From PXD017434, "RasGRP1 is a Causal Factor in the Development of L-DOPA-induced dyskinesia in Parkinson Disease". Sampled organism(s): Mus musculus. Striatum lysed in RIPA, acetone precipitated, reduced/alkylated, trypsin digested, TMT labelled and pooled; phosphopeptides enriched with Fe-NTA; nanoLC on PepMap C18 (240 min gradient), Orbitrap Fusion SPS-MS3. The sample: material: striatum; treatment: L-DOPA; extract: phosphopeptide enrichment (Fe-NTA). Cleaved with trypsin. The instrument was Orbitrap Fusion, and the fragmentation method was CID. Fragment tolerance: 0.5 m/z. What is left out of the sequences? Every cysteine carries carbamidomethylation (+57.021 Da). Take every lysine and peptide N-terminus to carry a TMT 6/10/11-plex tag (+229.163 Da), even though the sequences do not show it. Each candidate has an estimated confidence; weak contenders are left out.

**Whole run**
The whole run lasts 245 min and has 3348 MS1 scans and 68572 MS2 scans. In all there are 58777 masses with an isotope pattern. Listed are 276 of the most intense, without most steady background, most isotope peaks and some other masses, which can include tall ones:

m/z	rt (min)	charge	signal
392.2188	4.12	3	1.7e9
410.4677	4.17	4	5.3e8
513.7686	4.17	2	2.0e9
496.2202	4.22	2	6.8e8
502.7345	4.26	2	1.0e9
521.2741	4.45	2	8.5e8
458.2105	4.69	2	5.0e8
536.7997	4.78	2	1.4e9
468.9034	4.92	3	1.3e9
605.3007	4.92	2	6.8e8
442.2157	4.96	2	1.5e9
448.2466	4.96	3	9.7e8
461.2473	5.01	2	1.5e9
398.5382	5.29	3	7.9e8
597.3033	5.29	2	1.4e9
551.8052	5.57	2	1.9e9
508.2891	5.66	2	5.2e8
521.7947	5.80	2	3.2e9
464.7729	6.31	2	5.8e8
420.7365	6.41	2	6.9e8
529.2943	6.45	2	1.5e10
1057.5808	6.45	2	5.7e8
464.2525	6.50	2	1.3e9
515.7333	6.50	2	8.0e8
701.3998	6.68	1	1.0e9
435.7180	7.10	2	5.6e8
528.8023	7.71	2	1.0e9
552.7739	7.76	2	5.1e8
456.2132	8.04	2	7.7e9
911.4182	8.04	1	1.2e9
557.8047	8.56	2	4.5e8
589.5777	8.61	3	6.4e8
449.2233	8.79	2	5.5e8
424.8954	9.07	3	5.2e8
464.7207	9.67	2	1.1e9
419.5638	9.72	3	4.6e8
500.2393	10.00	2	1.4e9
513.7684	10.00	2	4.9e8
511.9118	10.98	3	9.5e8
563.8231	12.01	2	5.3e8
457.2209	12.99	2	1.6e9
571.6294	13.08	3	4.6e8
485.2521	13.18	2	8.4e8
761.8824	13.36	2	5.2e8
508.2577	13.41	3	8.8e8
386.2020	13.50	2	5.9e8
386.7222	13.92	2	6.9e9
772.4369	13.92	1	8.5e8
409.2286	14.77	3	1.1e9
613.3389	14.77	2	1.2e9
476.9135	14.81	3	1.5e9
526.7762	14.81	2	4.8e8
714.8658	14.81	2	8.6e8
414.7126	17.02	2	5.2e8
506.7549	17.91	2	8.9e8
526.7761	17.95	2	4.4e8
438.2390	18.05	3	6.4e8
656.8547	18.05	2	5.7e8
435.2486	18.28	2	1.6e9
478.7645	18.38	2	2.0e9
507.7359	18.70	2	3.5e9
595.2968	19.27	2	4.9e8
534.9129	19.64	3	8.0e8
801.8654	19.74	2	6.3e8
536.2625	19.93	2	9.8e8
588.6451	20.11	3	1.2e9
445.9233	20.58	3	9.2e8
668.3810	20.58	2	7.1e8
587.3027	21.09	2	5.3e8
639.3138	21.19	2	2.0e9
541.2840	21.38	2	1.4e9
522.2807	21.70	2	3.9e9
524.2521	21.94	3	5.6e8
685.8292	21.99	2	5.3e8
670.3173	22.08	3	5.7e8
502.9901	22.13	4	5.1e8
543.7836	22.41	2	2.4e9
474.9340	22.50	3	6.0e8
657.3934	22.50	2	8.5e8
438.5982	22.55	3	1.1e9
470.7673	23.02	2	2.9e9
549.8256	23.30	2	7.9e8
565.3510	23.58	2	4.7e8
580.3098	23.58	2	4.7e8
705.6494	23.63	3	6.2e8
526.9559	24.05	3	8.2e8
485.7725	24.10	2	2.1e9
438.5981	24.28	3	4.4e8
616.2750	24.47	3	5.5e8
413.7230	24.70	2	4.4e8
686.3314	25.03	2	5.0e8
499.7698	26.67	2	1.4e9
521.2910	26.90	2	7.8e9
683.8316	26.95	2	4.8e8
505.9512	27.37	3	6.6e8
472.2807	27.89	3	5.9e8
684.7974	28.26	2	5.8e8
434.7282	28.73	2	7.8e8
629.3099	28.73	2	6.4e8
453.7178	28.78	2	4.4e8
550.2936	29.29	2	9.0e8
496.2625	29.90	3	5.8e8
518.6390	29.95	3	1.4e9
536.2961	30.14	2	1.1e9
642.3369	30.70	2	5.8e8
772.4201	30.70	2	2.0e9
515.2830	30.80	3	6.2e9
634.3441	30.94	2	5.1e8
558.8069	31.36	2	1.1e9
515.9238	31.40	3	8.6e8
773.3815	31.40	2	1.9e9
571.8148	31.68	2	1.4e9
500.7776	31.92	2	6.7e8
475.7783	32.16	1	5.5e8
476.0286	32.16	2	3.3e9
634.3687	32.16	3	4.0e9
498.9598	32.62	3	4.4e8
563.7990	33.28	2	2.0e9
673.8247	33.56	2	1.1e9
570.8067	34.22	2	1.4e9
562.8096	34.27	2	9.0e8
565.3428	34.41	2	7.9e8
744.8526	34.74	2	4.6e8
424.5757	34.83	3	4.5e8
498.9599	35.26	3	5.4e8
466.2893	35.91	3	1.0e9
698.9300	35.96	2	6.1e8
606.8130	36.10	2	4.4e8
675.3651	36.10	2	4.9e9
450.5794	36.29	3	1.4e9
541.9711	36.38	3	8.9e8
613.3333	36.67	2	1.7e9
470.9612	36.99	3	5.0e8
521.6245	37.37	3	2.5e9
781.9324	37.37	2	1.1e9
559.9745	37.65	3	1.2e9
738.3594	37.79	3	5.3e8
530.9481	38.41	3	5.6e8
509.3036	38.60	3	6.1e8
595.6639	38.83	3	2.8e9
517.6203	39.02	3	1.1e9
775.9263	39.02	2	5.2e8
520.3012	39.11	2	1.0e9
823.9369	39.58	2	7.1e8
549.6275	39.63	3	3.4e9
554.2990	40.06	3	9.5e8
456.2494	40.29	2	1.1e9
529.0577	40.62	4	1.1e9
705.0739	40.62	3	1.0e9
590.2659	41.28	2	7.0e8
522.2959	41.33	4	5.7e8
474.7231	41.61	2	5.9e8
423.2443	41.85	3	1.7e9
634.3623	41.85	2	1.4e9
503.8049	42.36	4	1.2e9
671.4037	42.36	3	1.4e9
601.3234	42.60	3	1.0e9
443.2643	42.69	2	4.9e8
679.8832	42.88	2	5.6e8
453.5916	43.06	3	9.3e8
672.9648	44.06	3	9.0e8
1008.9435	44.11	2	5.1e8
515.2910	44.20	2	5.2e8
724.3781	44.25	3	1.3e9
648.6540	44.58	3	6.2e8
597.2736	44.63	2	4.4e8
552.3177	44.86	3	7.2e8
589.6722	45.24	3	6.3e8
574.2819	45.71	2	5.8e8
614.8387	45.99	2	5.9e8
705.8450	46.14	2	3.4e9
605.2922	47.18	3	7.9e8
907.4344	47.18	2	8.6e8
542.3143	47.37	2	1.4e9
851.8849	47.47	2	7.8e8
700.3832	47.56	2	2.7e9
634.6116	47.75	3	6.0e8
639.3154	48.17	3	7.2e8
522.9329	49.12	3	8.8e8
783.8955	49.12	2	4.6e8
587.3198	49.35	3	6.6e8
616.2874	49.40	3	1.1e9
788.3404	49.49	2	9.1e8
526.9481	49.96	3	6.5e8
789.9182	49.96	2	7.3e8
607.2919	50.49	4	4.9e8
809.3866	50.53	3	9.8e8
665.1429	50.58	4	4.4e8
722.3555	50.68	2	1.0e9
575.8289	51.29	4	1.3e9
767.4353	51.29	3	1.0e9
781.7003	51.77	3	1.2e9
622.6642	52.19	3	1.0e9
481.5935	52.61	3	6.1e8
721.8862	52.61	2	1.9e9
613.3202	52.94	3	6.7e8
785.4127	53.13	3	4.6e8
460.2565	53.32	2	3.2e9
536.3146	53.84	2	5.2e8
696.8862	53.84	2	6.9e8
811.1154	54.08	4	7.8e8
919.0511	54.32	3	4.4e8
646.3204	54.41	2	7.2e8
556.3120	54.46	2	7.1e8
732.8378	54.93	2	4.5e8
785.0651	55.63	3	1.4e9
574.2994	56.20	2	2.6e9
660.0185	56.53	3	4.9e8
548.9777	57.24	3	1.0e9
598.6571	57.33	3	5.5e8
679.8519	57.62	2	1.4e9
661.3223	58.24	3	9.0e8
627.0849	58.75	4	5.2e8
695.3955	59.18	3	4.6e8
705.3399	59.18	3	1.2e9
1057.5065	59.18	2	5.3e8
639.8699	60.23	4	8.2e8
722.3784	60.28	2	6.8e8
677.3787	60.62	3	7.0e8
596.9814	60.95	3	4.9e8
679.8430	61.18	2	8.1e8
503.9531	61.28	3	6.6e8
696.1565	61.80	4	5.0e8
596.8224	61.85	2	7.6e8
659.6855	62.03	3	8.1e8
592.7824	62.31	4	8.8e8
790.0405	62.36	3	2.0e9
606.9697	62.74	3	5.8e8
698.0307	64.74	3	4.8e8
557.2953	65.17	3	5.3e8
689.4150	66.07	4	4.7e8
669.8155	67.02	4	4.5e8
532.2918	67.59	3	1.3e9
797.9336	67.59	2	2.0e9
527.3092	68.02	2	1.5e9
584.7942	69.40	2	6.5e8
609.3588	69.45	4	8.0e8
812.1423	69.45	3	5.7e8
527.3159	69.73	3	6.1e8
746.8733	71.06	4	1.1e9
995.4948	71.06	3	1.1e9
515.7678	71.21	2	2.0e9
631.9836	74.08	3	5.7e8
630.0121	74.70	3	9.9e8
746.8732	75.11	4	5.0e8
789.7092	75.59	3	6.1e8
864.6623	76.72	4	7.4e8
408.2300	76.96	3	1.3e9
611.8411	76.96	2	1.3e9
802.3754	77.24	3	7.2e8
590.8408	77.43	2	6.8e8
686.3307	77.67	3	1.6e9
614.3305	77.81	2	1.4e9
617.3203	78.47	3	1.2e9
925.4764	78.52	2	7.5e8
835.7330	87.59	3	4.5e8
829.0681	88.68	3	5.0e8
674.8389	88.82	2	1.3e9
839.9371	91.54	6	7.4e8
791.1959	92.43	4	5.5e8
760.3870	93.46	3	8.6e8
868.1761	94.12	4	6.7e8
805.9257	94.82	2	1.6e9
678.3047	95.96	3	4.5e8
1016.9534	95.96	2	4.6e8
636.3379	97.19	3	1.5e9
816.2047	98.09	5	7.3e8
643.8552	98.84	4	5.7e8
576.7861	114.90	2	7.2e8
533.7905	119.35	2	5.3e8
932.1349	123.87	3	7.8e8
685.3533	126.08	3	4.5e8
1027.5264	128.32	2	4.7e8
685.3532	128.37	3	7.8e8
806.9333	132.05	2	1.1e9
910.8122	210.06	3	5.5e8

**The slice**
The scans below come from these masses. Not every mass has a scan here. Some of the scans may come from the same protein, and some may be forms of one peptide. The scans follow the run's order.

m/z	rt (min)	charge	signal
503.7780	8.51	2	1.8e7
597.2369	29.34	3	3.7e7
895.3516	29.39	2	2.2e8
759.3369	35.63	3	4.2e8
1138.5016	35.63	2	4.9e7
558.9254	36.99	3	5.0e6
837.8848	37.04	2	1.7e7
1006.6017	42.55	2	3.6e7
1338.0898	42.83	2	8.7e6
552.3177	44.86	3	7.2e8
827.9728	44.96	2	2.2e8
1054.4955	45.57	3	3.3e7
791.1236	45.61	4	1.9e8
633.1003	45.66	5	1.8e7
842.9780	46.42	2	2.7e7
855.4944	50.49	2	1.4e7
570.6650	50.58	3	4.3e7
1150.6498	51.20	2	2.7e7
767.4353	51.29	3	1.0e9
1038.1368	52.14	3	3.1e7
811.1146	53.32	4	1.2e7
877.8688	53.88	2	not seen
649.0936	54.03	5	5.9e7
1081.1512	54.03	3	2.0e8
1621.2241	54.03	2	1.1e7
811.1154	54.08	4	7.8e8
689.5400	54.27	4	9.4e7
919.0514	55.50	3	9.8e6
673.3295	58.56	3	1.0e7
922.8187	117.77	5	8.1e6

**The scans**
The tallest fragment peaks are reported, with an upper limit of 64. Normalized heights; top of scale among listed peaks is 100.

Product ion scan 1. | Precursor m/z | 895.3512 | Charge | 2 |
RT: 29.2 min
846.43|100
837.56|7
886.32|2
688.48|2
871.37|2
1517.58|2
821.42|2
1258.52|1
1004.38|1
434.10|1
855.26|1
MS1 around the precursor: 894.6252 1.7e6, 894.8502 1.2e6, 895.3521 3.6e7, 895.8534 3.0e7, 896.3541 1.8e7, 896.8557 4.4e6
Top hit: AEEEGGS[Phospho]EEEGSDR, probability 0.90
From: Neurofilament medium polypeptide (Nefm, P08553)
Ions assigned: 688.48 (b4+), 1004.38 (y10-H3PO4+), 871.37 (b7-H3PO4+), 1258.52 (b10-H3PO4+), 1517.58 (b13-H3PO4+), 846.43 (precursor-H3PO4++), 886.32 (precursor-H2O++)

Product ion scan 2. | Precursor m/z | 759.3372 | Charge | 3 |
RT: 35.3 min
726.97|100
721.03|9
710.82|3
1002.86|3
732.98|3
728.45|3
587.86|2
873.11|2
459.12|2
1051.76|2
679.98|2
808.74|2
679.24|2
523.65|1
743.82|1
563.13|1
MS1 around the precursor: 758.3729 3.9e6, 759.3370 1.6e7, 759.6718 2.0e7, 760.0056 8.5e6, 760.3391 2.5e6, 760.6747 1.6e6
Top hit: EKAEEEGGS[Phospho]EEEGSDR, probability 0.98
From: Neurofilament medium polypeptide (Nefm, P08553)
Ions assigned: 728.45 (b9++), 1002.86 (b15-H3PO4++), 726.97 (precursor-H3PO4+++)

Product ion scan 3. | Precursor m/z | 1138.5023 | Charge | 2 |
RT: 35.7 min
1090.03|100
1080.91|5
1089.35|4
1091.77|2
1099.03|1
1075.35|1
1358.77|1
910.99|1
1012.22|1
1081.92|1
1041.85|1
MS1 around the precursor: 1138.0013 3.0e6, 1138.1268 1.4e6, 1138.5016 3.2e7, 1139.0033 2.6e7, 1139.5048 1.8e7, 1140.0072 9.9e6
Top hit: EKAEEEGGSEEEGS[Phospho]DR, probability 0.30 / EKAEEEGGS[Phospho]EEEGSDR, probability 0.30
Localization is not certain.
From: Neurofilament medium polypeptide (Nefm, P08553), if the peptide is right
Ions assigned (top candidate): none

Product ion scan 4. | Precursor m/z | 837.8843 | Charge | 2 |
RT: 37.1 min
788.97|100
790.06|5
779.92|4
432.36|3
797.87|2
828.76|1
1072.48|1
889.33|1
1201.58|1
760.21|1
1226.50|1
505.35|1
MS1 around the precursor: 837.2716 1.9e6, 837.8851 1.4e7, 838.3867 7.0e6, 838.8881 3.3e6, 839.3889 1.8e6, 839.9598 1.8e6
Top hit: SDQAEEGGS[Phospho]EK, probability 0.99
From: Neurofilament medium polypeptide (Nefm, P08553)
Ions assigned: 505.35 (y2+), 432.36 (b2+), 889.33 (b6+), 1072.48 (b9-H3PO4+), 1201.58 (b10-H3PO4+), 788.97 (precursor-H3PO4++)

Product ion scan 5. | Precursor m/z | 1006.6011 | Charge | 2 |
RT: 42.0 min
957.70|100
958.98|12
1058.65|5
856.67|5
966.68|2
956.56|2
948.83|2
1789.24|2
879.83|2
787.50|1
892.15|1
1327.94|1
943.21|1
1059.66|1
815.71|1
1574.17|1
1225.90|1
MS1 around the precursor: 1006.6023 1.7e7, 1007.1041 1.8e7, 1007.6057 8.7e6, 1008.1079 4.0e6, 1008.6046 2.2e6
Top hit: KAES[Phospho]PVKEK, probability 0.90
From: Neurofilament medium polypeptide (Nefm, P08553)
Ions assigned: 1058.65 (y5+), 787.50 (b3+), 1327.94 (y8-H3PO4+), 856.67 (b4-H3PO4+), 957.70 (precursor-H3PO4++), 1059.66 (y5+ M+1)

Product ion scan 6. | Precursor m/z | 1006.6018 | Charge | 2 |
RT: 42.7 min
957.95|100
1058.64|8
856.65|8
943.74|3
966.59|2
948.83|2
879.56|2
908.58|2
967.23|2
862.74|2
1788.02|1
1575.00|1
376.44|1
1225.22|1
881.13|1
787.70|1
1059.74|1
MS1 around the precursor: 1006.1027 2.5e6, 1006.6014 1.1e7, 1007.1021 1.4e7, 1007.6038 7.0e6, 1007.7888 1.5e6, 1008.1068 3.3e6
Top hit: KAES[Phospho]PVKEK, probability 0.99
From: Neurofilament medium polypeptide (Nefm, P08553)
Ions assigned: 376.44 (y1+), 862.74 (y3+), 1058.64 (y5+), 787.70 (b3+), 943.74 (y4-H2O+), 856.65 (b4-H3PO4+), 957.95 (precursor-H3PO4++), 1059.74 (y5+ M+1)

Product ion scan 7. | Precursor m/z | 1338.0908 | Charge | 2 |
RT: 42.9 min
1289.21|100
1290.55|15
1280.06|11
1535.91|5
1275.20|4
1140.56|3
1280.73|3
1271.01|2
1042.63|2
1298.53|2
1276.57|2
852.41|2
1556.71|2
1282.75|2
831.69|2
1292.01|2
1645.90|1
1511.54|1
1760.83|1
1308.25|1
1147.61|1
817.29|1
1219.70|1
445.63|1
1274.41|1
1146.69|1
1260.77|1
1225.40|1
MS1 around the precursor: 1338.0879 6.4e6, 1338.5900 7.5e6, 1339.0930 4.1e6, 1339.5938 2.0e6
Top hit: AEEEGGSEEEGSDRS[Phospho]PQESK, probability 0.80 / AEEEGGSEEEGSDRSPQES[Phospho]K, probability 0.05
Localization is not certain.
From: Neurofilament medium polypeptide (Nefm, P08553)
Ions assigned (top candidate): 1140.56 (y7+), 1276.57 (b10+), 1535.91 (b13+), 1042.63 (y7-H3PO4+), 1760.83 (b15-H3PO4+), 1289.21 (precursor-H3PO4++)

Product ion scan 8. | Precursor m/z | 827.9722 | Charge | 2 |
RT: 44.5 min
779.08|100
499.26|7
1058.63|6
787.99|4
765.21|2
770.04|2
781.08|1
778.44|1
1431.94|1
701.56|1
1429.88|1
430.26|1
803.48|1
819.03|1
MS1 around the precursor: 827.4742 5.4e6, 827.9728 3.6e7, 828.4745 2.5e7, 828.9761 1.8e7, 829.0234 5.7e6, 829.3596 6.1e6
Top hit: AES[Phospho]PVKEK, probability 0.90
From: Neurofilament medium polypeptide (Nefm, P08553)
Ions assigned: 1058.63 (y5+), 430.26 (b2+), 499.26 (b3-H3PO4+), 765.21 (a5+), 779.08 (precursor-H3PO4++)

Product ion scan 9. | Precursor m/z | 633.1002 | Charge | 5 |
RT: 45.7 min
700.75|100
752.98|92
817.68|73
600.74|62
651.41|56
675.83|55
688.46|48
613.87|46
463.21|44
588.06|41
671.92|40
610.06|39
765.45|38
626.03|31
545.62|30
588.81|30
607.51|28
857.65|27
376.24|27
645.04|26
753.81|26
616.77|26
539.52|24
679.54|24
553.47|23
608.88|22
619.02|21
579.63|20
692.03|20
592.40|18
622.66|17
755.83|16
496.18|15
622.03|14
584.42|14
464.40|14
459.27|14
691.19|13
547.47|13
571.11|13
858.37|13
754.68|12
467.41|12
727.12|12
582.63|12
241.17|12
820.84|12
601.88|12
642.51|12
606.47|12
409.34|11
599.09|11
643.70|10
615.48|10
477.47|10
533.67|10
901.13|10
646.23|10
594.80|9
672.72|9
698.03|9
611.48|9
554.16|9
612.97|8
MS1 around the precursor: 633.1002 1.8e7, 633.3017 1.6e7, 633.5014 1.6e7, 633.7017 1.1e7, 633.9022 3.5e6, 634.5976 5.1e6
Top hit: EKAEEEGGSEEEGSDRS[Phospho]PQESK, probability 0.90 / EKAEEEGGSEEEGS[Phospho]DRSPQESK, probability 0.05
Localization is not certain.
From: Neurofilament medium polypeptide (Nefm, P08553)
Ions assigned (top candidate): 376.24 (y1+), 463.21 (y2+), 592.40 (y3+), 671.92 (y9++), 588.06 (b6++), 645.04 (b8++), 752.98 (b10++), 651.41 (y10-H3PO4++), 688.46 (a2+ or b9++), 817.68 (b11++ or y5+), 613.87 (precursor-H3PO4^5), 464.40 (y2+ M+1)

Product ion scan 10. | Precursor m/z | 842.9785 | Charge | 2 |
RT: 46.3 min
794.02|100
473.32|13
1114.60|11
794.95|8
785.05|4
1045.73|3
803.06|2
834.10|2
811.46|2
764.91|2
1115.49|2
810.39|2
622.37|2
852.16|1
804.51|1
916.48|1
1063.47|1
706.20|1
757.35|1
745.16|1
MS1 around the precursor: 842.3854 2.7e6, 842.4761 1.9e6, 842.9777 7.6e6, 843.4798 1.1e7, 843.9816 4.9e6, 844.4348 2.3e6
Top hit: EVTKES[Phospho]PK, probability 0.90
From: Neurofilament medium polypeptide (Nefm, P08553)
Ions assigned: 473.32 (y2+), 1045.73 (b5+), 1114.60 (b6-H3PO4+), 794.02 (precursor-H3PO4++), 834.10 (precursor-H2O++), 1115.49 (b6-H3PO4+ M+1)

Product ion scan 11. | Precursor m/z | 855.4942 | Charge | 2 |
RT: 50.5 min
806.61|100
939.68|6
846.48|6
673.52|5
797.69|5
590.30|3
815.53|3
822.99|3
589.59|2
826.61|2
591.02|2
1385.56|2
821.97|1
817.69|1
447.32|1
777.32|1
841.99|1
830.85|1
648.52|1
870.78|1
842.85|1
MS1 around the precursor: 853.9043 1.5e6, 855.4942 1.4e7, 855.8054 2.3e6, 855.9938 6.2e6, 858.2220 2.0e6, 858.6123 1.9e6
Top hit: SPVKS[Phospho]PEAK, probability 0.95
From: Neurofilament medium polypeptide (Nefm, P08553)
Ions assigned: 447.32 (y2+), 673.52 (y4+), 590.30 (y6-H2O++), 939.68 (b5-H3PO4+), 806.61 (precursor-H3PO4++), 846.48 (precursor-H2O++)

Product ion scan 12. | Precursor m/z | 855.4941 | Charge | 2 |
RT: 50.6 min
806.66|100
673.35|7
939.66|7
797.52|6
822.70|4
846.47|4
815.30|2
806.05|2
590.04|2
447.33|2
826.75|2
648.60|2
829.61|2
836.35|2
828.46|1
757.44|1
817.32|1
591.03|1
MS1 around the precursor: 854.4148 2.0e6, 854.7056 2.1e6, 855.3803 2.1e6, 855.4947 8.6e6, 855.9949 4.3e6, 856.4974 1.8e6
Top hit: SPVKS[Phospho]PEAK, probability 0.75 / S[Phospho]PVKSPEAK, probability 0.10
Localization is not certain.
From: Neurofilament medium polypeptide (Nefm, P08553)
Ions assigned (top candidate): 673.35 (y4+), 939.66 (b5-H3PO4+), 806.66 (precursor-H3PO4++), 846.47 (precursor-H2O++)

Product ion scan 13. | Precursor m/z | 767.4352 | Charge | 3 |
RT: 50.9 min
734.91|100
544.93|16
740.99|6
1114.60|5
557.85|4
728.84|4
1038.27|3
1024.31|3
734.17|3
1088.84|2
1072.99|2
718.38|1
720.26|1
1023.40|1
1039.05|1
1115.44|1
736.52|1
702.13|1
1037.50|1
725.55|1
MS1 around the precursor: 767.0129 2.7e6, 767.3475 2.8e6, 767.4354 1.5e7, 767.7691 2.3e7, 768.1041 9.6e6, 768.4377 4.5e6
Top hit: EVTKES[Phospho]PKEEK, probability 0.55
From: Neurofilament medium polypeptide (Nefm, P08553), if the peptide is right
Ions assigned: 544.93 (y5++), 1114.60 (b6-H3PO4+), 557.85 (b6-H3PO4++), 734.91 (precursor-H3PO4+++), 1115.44 (b6-H3PO4+ M+1)

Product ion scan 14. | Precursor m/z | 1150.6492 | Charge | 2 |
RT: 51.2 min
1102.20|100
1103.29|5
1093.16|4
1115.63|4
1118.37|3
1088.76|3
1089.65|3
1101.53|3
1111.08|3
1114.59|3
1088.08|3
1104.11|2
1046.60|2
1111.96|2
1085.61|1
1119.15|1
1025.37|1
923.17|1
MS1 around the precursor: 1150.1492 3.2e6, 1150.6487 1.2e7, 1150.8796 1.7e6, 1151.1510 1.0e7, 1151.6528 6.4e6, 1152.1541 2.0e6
Top hit: EVTKES[Phospho]PKEEK, probability 0.55 / EVT[Phospho]KESPKEEK, probability 0.05
Localization is not certain.
From: Neurofilament medium polypeptide (Nefm, P08553), if the peptide is right
Ions assigned (top candidate): 1088.76 (y5+), 1114.59 (b6-H3PO4+)

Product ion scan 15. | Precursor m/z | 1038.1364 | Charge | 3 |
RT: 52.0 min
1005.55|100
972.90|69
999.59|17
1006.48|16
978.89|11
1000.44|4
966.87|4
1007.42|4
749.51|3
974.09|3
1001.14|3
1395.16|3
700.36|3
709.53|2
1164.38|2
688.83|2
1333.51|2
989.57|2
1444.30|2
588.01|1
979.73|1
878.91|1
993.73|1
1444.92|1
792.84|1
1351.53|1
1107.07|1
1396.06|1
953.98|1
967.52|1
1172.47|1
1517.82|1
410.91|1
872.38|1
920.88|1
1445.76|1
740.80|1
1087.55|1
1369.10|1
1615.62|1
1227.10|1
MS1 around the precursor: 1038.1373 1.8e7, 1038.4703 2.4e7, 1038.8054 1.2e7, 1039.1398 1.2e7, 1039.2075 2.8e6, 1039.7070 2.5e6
Top hit: AEEEGGS[Phospho]EEEGSDRS[Phospho]PQESKK, probability 0.70 / AEEEGGSEEEGS[Phospho]DRS[Phospho]PQESKK, probability 0.20
Localization is not certain.
From: Neurofilament medium polypeptide (Nefm, P08553)
Ions assigned (top candidate): 749.51 (y8++), 1615.62 (b13+), 700.36 (y8-H3PO4++), 709.53 (y14-H2O+++), 1164.38 (y17-H3PO4++), 1005.55 (precursor-H3PO4+++)

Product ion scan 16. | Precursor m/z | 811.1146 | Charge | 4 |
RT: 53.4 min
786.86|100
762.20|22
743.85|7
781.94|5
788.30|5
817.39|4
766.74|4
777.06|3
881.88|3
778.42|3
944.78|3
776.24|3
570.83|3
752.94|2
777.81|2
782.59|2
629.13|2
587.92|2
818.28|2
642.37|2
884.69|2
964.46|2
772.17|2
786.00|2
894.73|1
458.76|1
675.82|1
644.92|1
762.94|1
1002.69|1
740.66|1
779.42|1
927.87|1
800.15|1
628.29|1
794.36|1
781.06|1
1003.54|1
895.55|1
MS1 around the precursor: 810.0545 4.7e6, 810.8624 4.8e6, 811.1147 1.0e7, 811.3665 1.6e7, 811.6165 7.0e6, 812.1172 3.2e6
Top hit: EKAEEEGGSEEEGS[Phospho]DRS[Phospho]PQESK, probability 0.40 / EKAEEEGGSEEEGS[Phospho]DRSPQES[Phospho]K, probability 0.25 / EKAEEEGGSEEEGSDRS[Phospho]PQES[Phospho]K, probability 0.15 / EKAEEEGGS[Phospho]EEEGSDRS[Phospho]PQESK, probability 0.05
Localization is not certain.
From: Neurofilament medium polypeptide (Nefm, P08553)
Ions assigned (top candidate): 570.83 (y7++), 752.94 (b10++), 881.88 (b12++), 944.78 (b14-H3PO4++), 786.86 (precursor-H3PO4++++)

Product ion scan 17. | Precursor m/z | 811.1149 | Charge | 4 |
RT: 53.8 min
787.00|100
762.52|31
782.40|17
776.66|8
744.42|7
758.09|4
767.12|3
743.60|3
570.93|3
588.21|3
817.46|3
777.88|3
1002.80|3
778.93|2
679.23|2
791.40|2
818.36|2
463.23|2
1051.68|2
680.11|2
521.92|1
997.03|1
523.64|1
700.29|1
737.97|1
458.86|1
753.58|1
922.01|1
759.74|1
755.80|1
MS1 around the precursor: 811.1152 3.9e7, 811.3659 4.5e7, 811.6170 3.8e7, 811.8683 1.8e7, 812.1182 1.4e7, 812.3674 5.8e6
Top hit: EKAEEEGGS[Phospho]EEEGSDRS[Phospho]PQESK, probability 0.70 / EKAEEEGGSEEEGS[Phospho]DRS[Phospho]PQESK, probability 0.10 / EKAEEEGGS[Phospho]EEEGS[Phospho]DRSPQESK, probability 0.05
Localization is not certain.
From: Neurofilament medium polypeptide (Nefm, P08553)
Ions assigned (top candidate): 817.46 (y5+), 570.93 (y7++), 1002.80 (b15-H3PO4++), 787.00 (precursor-H3PO4++++), 818.36 (y5+ M+1)

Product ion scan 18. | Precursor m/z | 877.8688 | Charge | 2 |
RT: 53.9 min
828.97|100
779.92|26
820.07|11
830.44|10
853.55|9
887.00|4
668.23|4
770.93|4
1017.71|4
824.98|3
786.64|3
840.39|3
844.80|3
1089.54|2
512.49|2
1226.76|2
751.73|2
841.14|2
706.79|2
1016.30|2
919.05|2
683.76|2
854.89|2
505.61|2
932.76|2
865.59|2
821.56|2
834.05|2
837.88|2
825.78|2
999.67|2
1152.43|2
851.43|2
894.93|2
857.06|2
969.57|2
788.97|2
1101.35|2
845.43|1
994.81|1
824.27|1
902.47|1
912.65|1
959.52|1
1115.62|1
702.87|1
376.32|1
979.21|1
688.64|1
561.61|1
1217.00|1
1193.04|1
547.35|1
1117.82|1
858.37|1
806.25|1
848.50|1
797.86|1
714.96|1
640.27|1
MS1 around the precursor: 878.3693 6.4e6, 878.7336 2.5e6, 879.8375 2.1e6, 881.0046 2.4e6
Top hit: S[Phospho]DQAEEGGS[Phospho]EK, probability 0.98
From: Neurofilament medium polypeptide (Nefm, P08553)
Ions assigned: 786.64 (y5+), 512.49 (b2+), 840.39 (b5+), 688.64 (y5-H3PO4+), 1017.71 (y8-H3PO4+), 1226.76 (y9-NH3+), 828.97 (precursor-H3PO4++)

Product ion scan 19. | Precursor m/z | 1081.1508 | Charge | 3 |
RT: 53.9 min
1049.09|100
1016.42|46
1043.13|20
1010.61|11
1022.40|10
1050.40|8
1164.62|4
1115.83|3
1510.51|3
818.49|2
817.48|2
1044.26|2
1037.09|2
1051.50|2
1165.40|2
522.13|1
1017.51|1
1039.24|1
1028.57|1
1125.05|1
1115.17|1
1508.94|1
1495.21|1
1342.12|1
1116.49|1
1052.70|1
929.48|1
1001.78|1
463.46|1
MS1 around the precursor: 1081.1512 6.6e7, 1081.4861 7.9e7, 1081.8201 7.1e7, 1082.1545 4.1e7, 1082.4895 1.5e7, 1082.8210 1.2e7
Top hit: EKAEEEGGSEEEGS[Phospho]DRS[Phospho]PQESK, probability 0.30 / EKAEEEGGS[Phospho]EEEGSDRS[Phospho]PQESK, probability 0.25
Localization is not certain.
From: Neurofilament medium polypeptide (Nefm, P08553), if the peptide is right
Ions assigned (top candidate): 1510.51 (y11-H3PO4+), 1050.40 (y17-H3PO4++)

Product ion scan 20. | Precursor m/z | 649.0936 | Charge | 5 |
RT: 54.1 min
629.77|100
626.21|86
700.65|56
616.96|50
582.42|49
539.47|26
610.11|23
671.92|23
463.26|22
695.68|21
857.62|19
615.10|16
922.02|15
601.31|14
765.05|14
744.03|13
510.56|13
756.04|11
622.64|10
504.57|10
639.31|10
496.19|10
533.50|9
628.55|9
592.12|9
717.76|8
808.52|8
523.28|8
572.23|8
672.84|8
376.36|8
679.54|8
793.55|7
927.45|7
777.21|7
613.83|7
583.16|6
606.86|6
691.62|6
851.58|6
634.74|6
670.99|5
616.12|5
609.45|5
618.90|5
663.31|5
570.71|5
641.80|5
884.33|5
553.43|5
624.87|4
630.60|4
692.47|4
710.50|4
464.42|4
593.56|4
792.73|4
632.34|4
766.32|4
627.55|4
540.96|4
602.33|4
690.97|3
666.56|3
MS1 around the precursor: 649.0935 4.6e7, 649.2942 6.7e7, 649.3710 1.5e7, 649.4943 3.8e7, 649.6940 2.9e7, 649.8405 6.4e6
Compared with scan 9, this peptide measures about 79.97 Da heavier. Shared peaks include that scan's y1+, y2+, y3+ and y9++.
Top hit: EKAEEEGGS[Phospho]EEEGSDRS[Phospho]PQESK, probability 0.90 / EKAEEEGGS[Phospho]EEEGS[Phospho]DRSPQESK, probability 0.05
Localization is not certain.
From: Neurofilament medium polypeptide (Nefm, P08553)
Ions assigned (top candidate): 376.36 (y1+), 463.26 (y2+), 592.12 (y3+), 628.55 (y8++), 671.92 (y9++), 765.05 (y11++), 510.56 (y11+++), 857.62 (b11++), 922.02 (b12++), 756.04 (y11-H2O++), 679.54 (b9-H3PO4++), 744.03 (b10-H3PO4++), 808.52 (b11-H3PO4++), 700.65 (y10++ or y17-H3PO4+++), 629.77 (precursor-H3PO4^5), 464.42 (y2+ M+1)

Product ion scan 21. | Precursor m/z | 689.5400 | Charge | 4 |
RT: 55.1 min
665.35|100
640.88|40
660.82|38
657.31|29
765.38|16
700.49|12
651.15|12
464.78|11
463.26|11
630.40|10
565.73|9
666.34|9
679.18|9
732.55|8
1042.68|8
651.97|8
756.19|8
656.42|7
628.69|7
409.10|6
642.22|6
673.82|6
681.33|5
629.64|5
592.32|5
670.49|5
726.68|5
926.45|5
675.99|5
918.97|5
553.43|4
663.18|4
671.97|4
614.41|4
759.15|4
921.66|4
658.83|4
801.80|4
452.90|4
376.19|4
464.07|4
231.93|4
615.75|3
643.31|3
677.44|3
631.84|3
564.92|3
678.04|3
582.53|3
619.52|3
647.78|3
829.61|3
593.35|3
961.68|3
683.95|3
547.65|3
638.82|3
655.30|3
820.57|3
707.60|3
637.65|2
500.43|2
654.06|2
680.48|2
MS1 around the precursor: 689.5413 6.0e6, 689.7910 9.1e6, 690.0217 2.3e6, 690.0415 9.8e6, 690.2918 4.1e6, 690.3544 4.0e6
Compared with scan 9, this peptide measures about 406.33 Da lighter. Recurring here: scan 9's y1+, y2+ and y3+.
Top hit: AEEEGGS[Phospho]EEEGSDRS[Phospho]PQESK, probability 0.80 / AEEEGGS[Phospho]EEEGS[Phospho]DRSPQESK, probability 0.15
Localization is not certain.
From: Neurofilament medium polypeptide (Nefm, P08553)
Ions assigned (top candidate): 376.19 (y1+), 463.26 (y2+), 592.32 (y3+), 700.49 (y10++), 829.61 (y12++), 679.18 (b10++), 1042.68 (y7-H3PO4+), 665.35 (precursor-H3PO4++++), 464.07 (y2+ M+1)

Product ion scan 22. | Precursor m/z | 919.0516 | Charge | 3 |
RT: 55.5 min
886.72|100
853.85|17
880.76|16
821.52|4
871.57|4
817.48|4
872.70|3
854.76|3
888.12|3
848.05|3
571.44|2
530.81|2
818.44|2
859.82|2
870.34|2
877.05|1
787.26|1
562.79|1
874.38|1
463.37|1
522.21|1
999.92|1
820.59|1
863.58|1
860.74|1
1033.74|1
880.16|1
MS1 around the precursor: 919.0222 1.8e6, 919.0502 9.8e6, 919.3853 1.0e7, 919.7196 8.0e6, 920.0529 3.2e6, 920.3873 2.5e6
Top hit: AEEEGGS[Phospho]EEEGSDRS[Phospho]PQESK, probability 0.30 / AEEEGGSEEEGS[Phospho]DRS[Phospho]PQESK, probability 0.30 / AEEEGGS[Phospho]EEEGS[Phospho]DRSPQESK, probability 0.25
Localization is not certain.
From: Neurofilament medium polypeptide (Nefm, P08553)
Ions assigned (top candidate): 817.48 (y5+), 871.57 (b7-H3PO4+), 886.72 (precursor-H3PO4+++), 818.44 (y5+ M+1)

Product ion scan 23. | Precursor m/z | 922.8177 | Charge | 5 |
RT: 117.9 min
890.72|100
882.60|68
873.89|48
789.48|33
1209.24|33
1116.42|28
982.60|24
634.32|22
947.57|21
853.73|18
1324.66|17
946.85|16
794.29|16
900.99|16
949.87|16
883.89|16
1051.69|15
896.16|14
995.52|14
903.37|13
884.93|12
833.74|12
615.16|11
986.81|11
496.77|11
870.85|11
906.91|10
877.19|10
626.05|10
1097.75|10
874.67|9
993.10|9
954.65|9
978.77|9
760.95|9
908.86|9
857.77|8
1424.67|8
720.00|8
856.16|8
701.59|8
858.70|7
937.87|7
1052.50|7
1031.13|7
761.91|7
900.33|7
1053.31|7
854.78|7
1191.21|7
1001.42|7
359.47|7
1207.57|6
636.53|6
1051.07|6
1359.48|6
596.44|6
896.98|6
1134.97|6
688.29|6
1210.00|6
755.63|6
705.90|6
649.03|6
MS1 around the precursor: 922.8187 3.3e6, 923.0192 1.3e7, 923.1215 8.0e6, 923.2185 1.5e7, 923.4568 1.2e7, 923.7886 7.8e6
Top hit: EGS[Phospho]SEKDEGEQEEEEGETEAEGEGEEAEAKEEK, probability 0.55 / EGSS[Phospho]EKDEGEQEEEEGETEAEGEGEEAEAKEEK, probability 0.45
Localization is not certain.
From: Neurofilament medium polypeptide (Nefm, P08553)
Ions assigned (top candidate): 634.32 (y3+), 596.44 (y6++), 760.95 (y9++), 789.48 (y10++), 882.60 (y12++), 982.60 (y14++), 1097.75 (y16++), 636.53 (b7++), 857.77 (b11++), 986.81 (b13++), 1051.69 (b14++), 1116.42 (b15++), 1209.24 (b17++), 873.89 (b12-H3PO4++), 937.87 (b13-H3PO4++), 794.29 (y18+++ or b10++), 903.37 (precursor-H3PO4^5)

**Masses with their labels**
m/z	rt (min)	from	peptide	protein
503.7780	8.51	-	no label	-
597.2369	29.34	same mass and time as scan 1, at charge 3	AEEEGGS[Phospho]EEEGSDR	Nefm
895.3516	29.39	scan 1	AEEEGGS[Phospho]EEEGSDR	Nefm
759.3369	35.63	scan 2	EKAEEEGGS[Phospho]EEEGSDR	Nefm
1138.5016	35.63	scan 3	EKAEEEGGSEEEGS[Phospho]DR (only a guess)	Nefm, if the peptide is right
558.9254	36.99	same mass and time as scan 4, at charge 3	SDQAEEGGS[Phospho]EK	Nefm
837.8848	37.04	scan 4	SDQAEEGGS[Phospho]EK	Nefm
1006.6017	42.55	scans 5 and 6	KAES[Phospho]PVKEK	Nefm
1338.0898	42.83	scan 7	AEEEGGSEEEGSDRS[Phospho]PQESK (site uncertain)	Nefm
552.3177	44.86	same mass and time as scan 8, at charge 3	AES[Phospho]PVKEK	Nefm
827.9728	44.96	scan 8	AES[Phospho]PVKEK	Nefm
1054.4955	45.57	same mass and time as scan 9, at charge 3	EKAEEEGGSEEEGSDRS[Phospho]PQESK (site uncertain)	Nefm
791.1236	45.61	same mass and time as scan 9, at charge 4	EKAEEEGGSEEEGSDRS[Phospho]PQESK (site uncertain)	Nefm
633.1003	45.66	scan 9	EKAEEEGGSEEEGSDRS[Phospho]PQESK (site uncertain)	Nefm
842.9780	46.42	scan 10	EVTKES[Phospho]PK	Nefm
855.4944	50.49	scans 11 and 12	SPVKS[Phospho]PEAK	Nefm
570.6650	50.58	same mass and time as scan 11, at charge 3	SPVKS[Phospho]PEAK	Nefm
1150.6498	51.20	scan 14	EVTKES[Phospho]PKEEK (uncertain)	Nefm, if the peptide is right
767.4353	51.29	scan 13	EVTKES[Phospho]PKEEK (uncertain)	Nefm, if the peptide is right
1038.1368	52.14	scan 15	AEEEGGS[Phospho]EEEGSDRS[Phospho]PQESKK (site uncertain)	Nefm
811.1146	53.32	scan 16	EKAEEEGGSEEEGS[Phospho]DRS[Phospho]PQESK (site uncertain)	Nefm
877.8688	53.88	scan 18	S[Phospho]DQAEEGGS[Phospho]EK	Nefm
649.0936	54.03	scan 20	EKAEEEGGS[Phospho]EEEGSDRS[Phospho]PQESK (site uncertain)	Nefm
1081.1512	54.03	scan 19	EKAEEEGGSEEEGS[Phospho]DRS[Phospho]PQESK (only a guess)	Nefm, if the peptide is right
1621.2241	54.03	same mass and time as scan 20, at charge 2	EKAEEEGGS[Phospho]EEEGSDRS[Phospho]PQESK (site uncertain)	Nefm
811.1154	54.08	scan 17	EKAEEEGGS[Phospho]EEEGSDRS[Phospho]PQESK (site uncertain)	Nefm
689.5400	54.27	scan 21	AEEEGGS[Phospho]EEEGSDRS[Phospho]PQESK (site uncertain)	Nefm
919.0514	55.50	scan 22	AEEEGGS[Phospho]EEEGSDRS[Phospho]PQESK (site uncertain)	Nefm
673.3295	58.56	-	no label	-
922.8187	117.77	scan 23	EGS[Phospho]SEKDEGEQEEEEGETEAEGEGEEAEAKEEK (site uncertain)	Nefm

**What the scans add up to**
- Scans 1, 2, 4, 5, 6, 7, 8, 9, 10, 11, 12, 15, 16, 17, 18, 20, 21, 22 and 23: 11 peptides of Neurofilament medium polypeptide (Nefm, P08553). These scans cover residues 502-510, 537-580, 640-647, 666-674 and 707-729 of its 848 residues. Scans 3, 13, 14 and 19 may belong here too.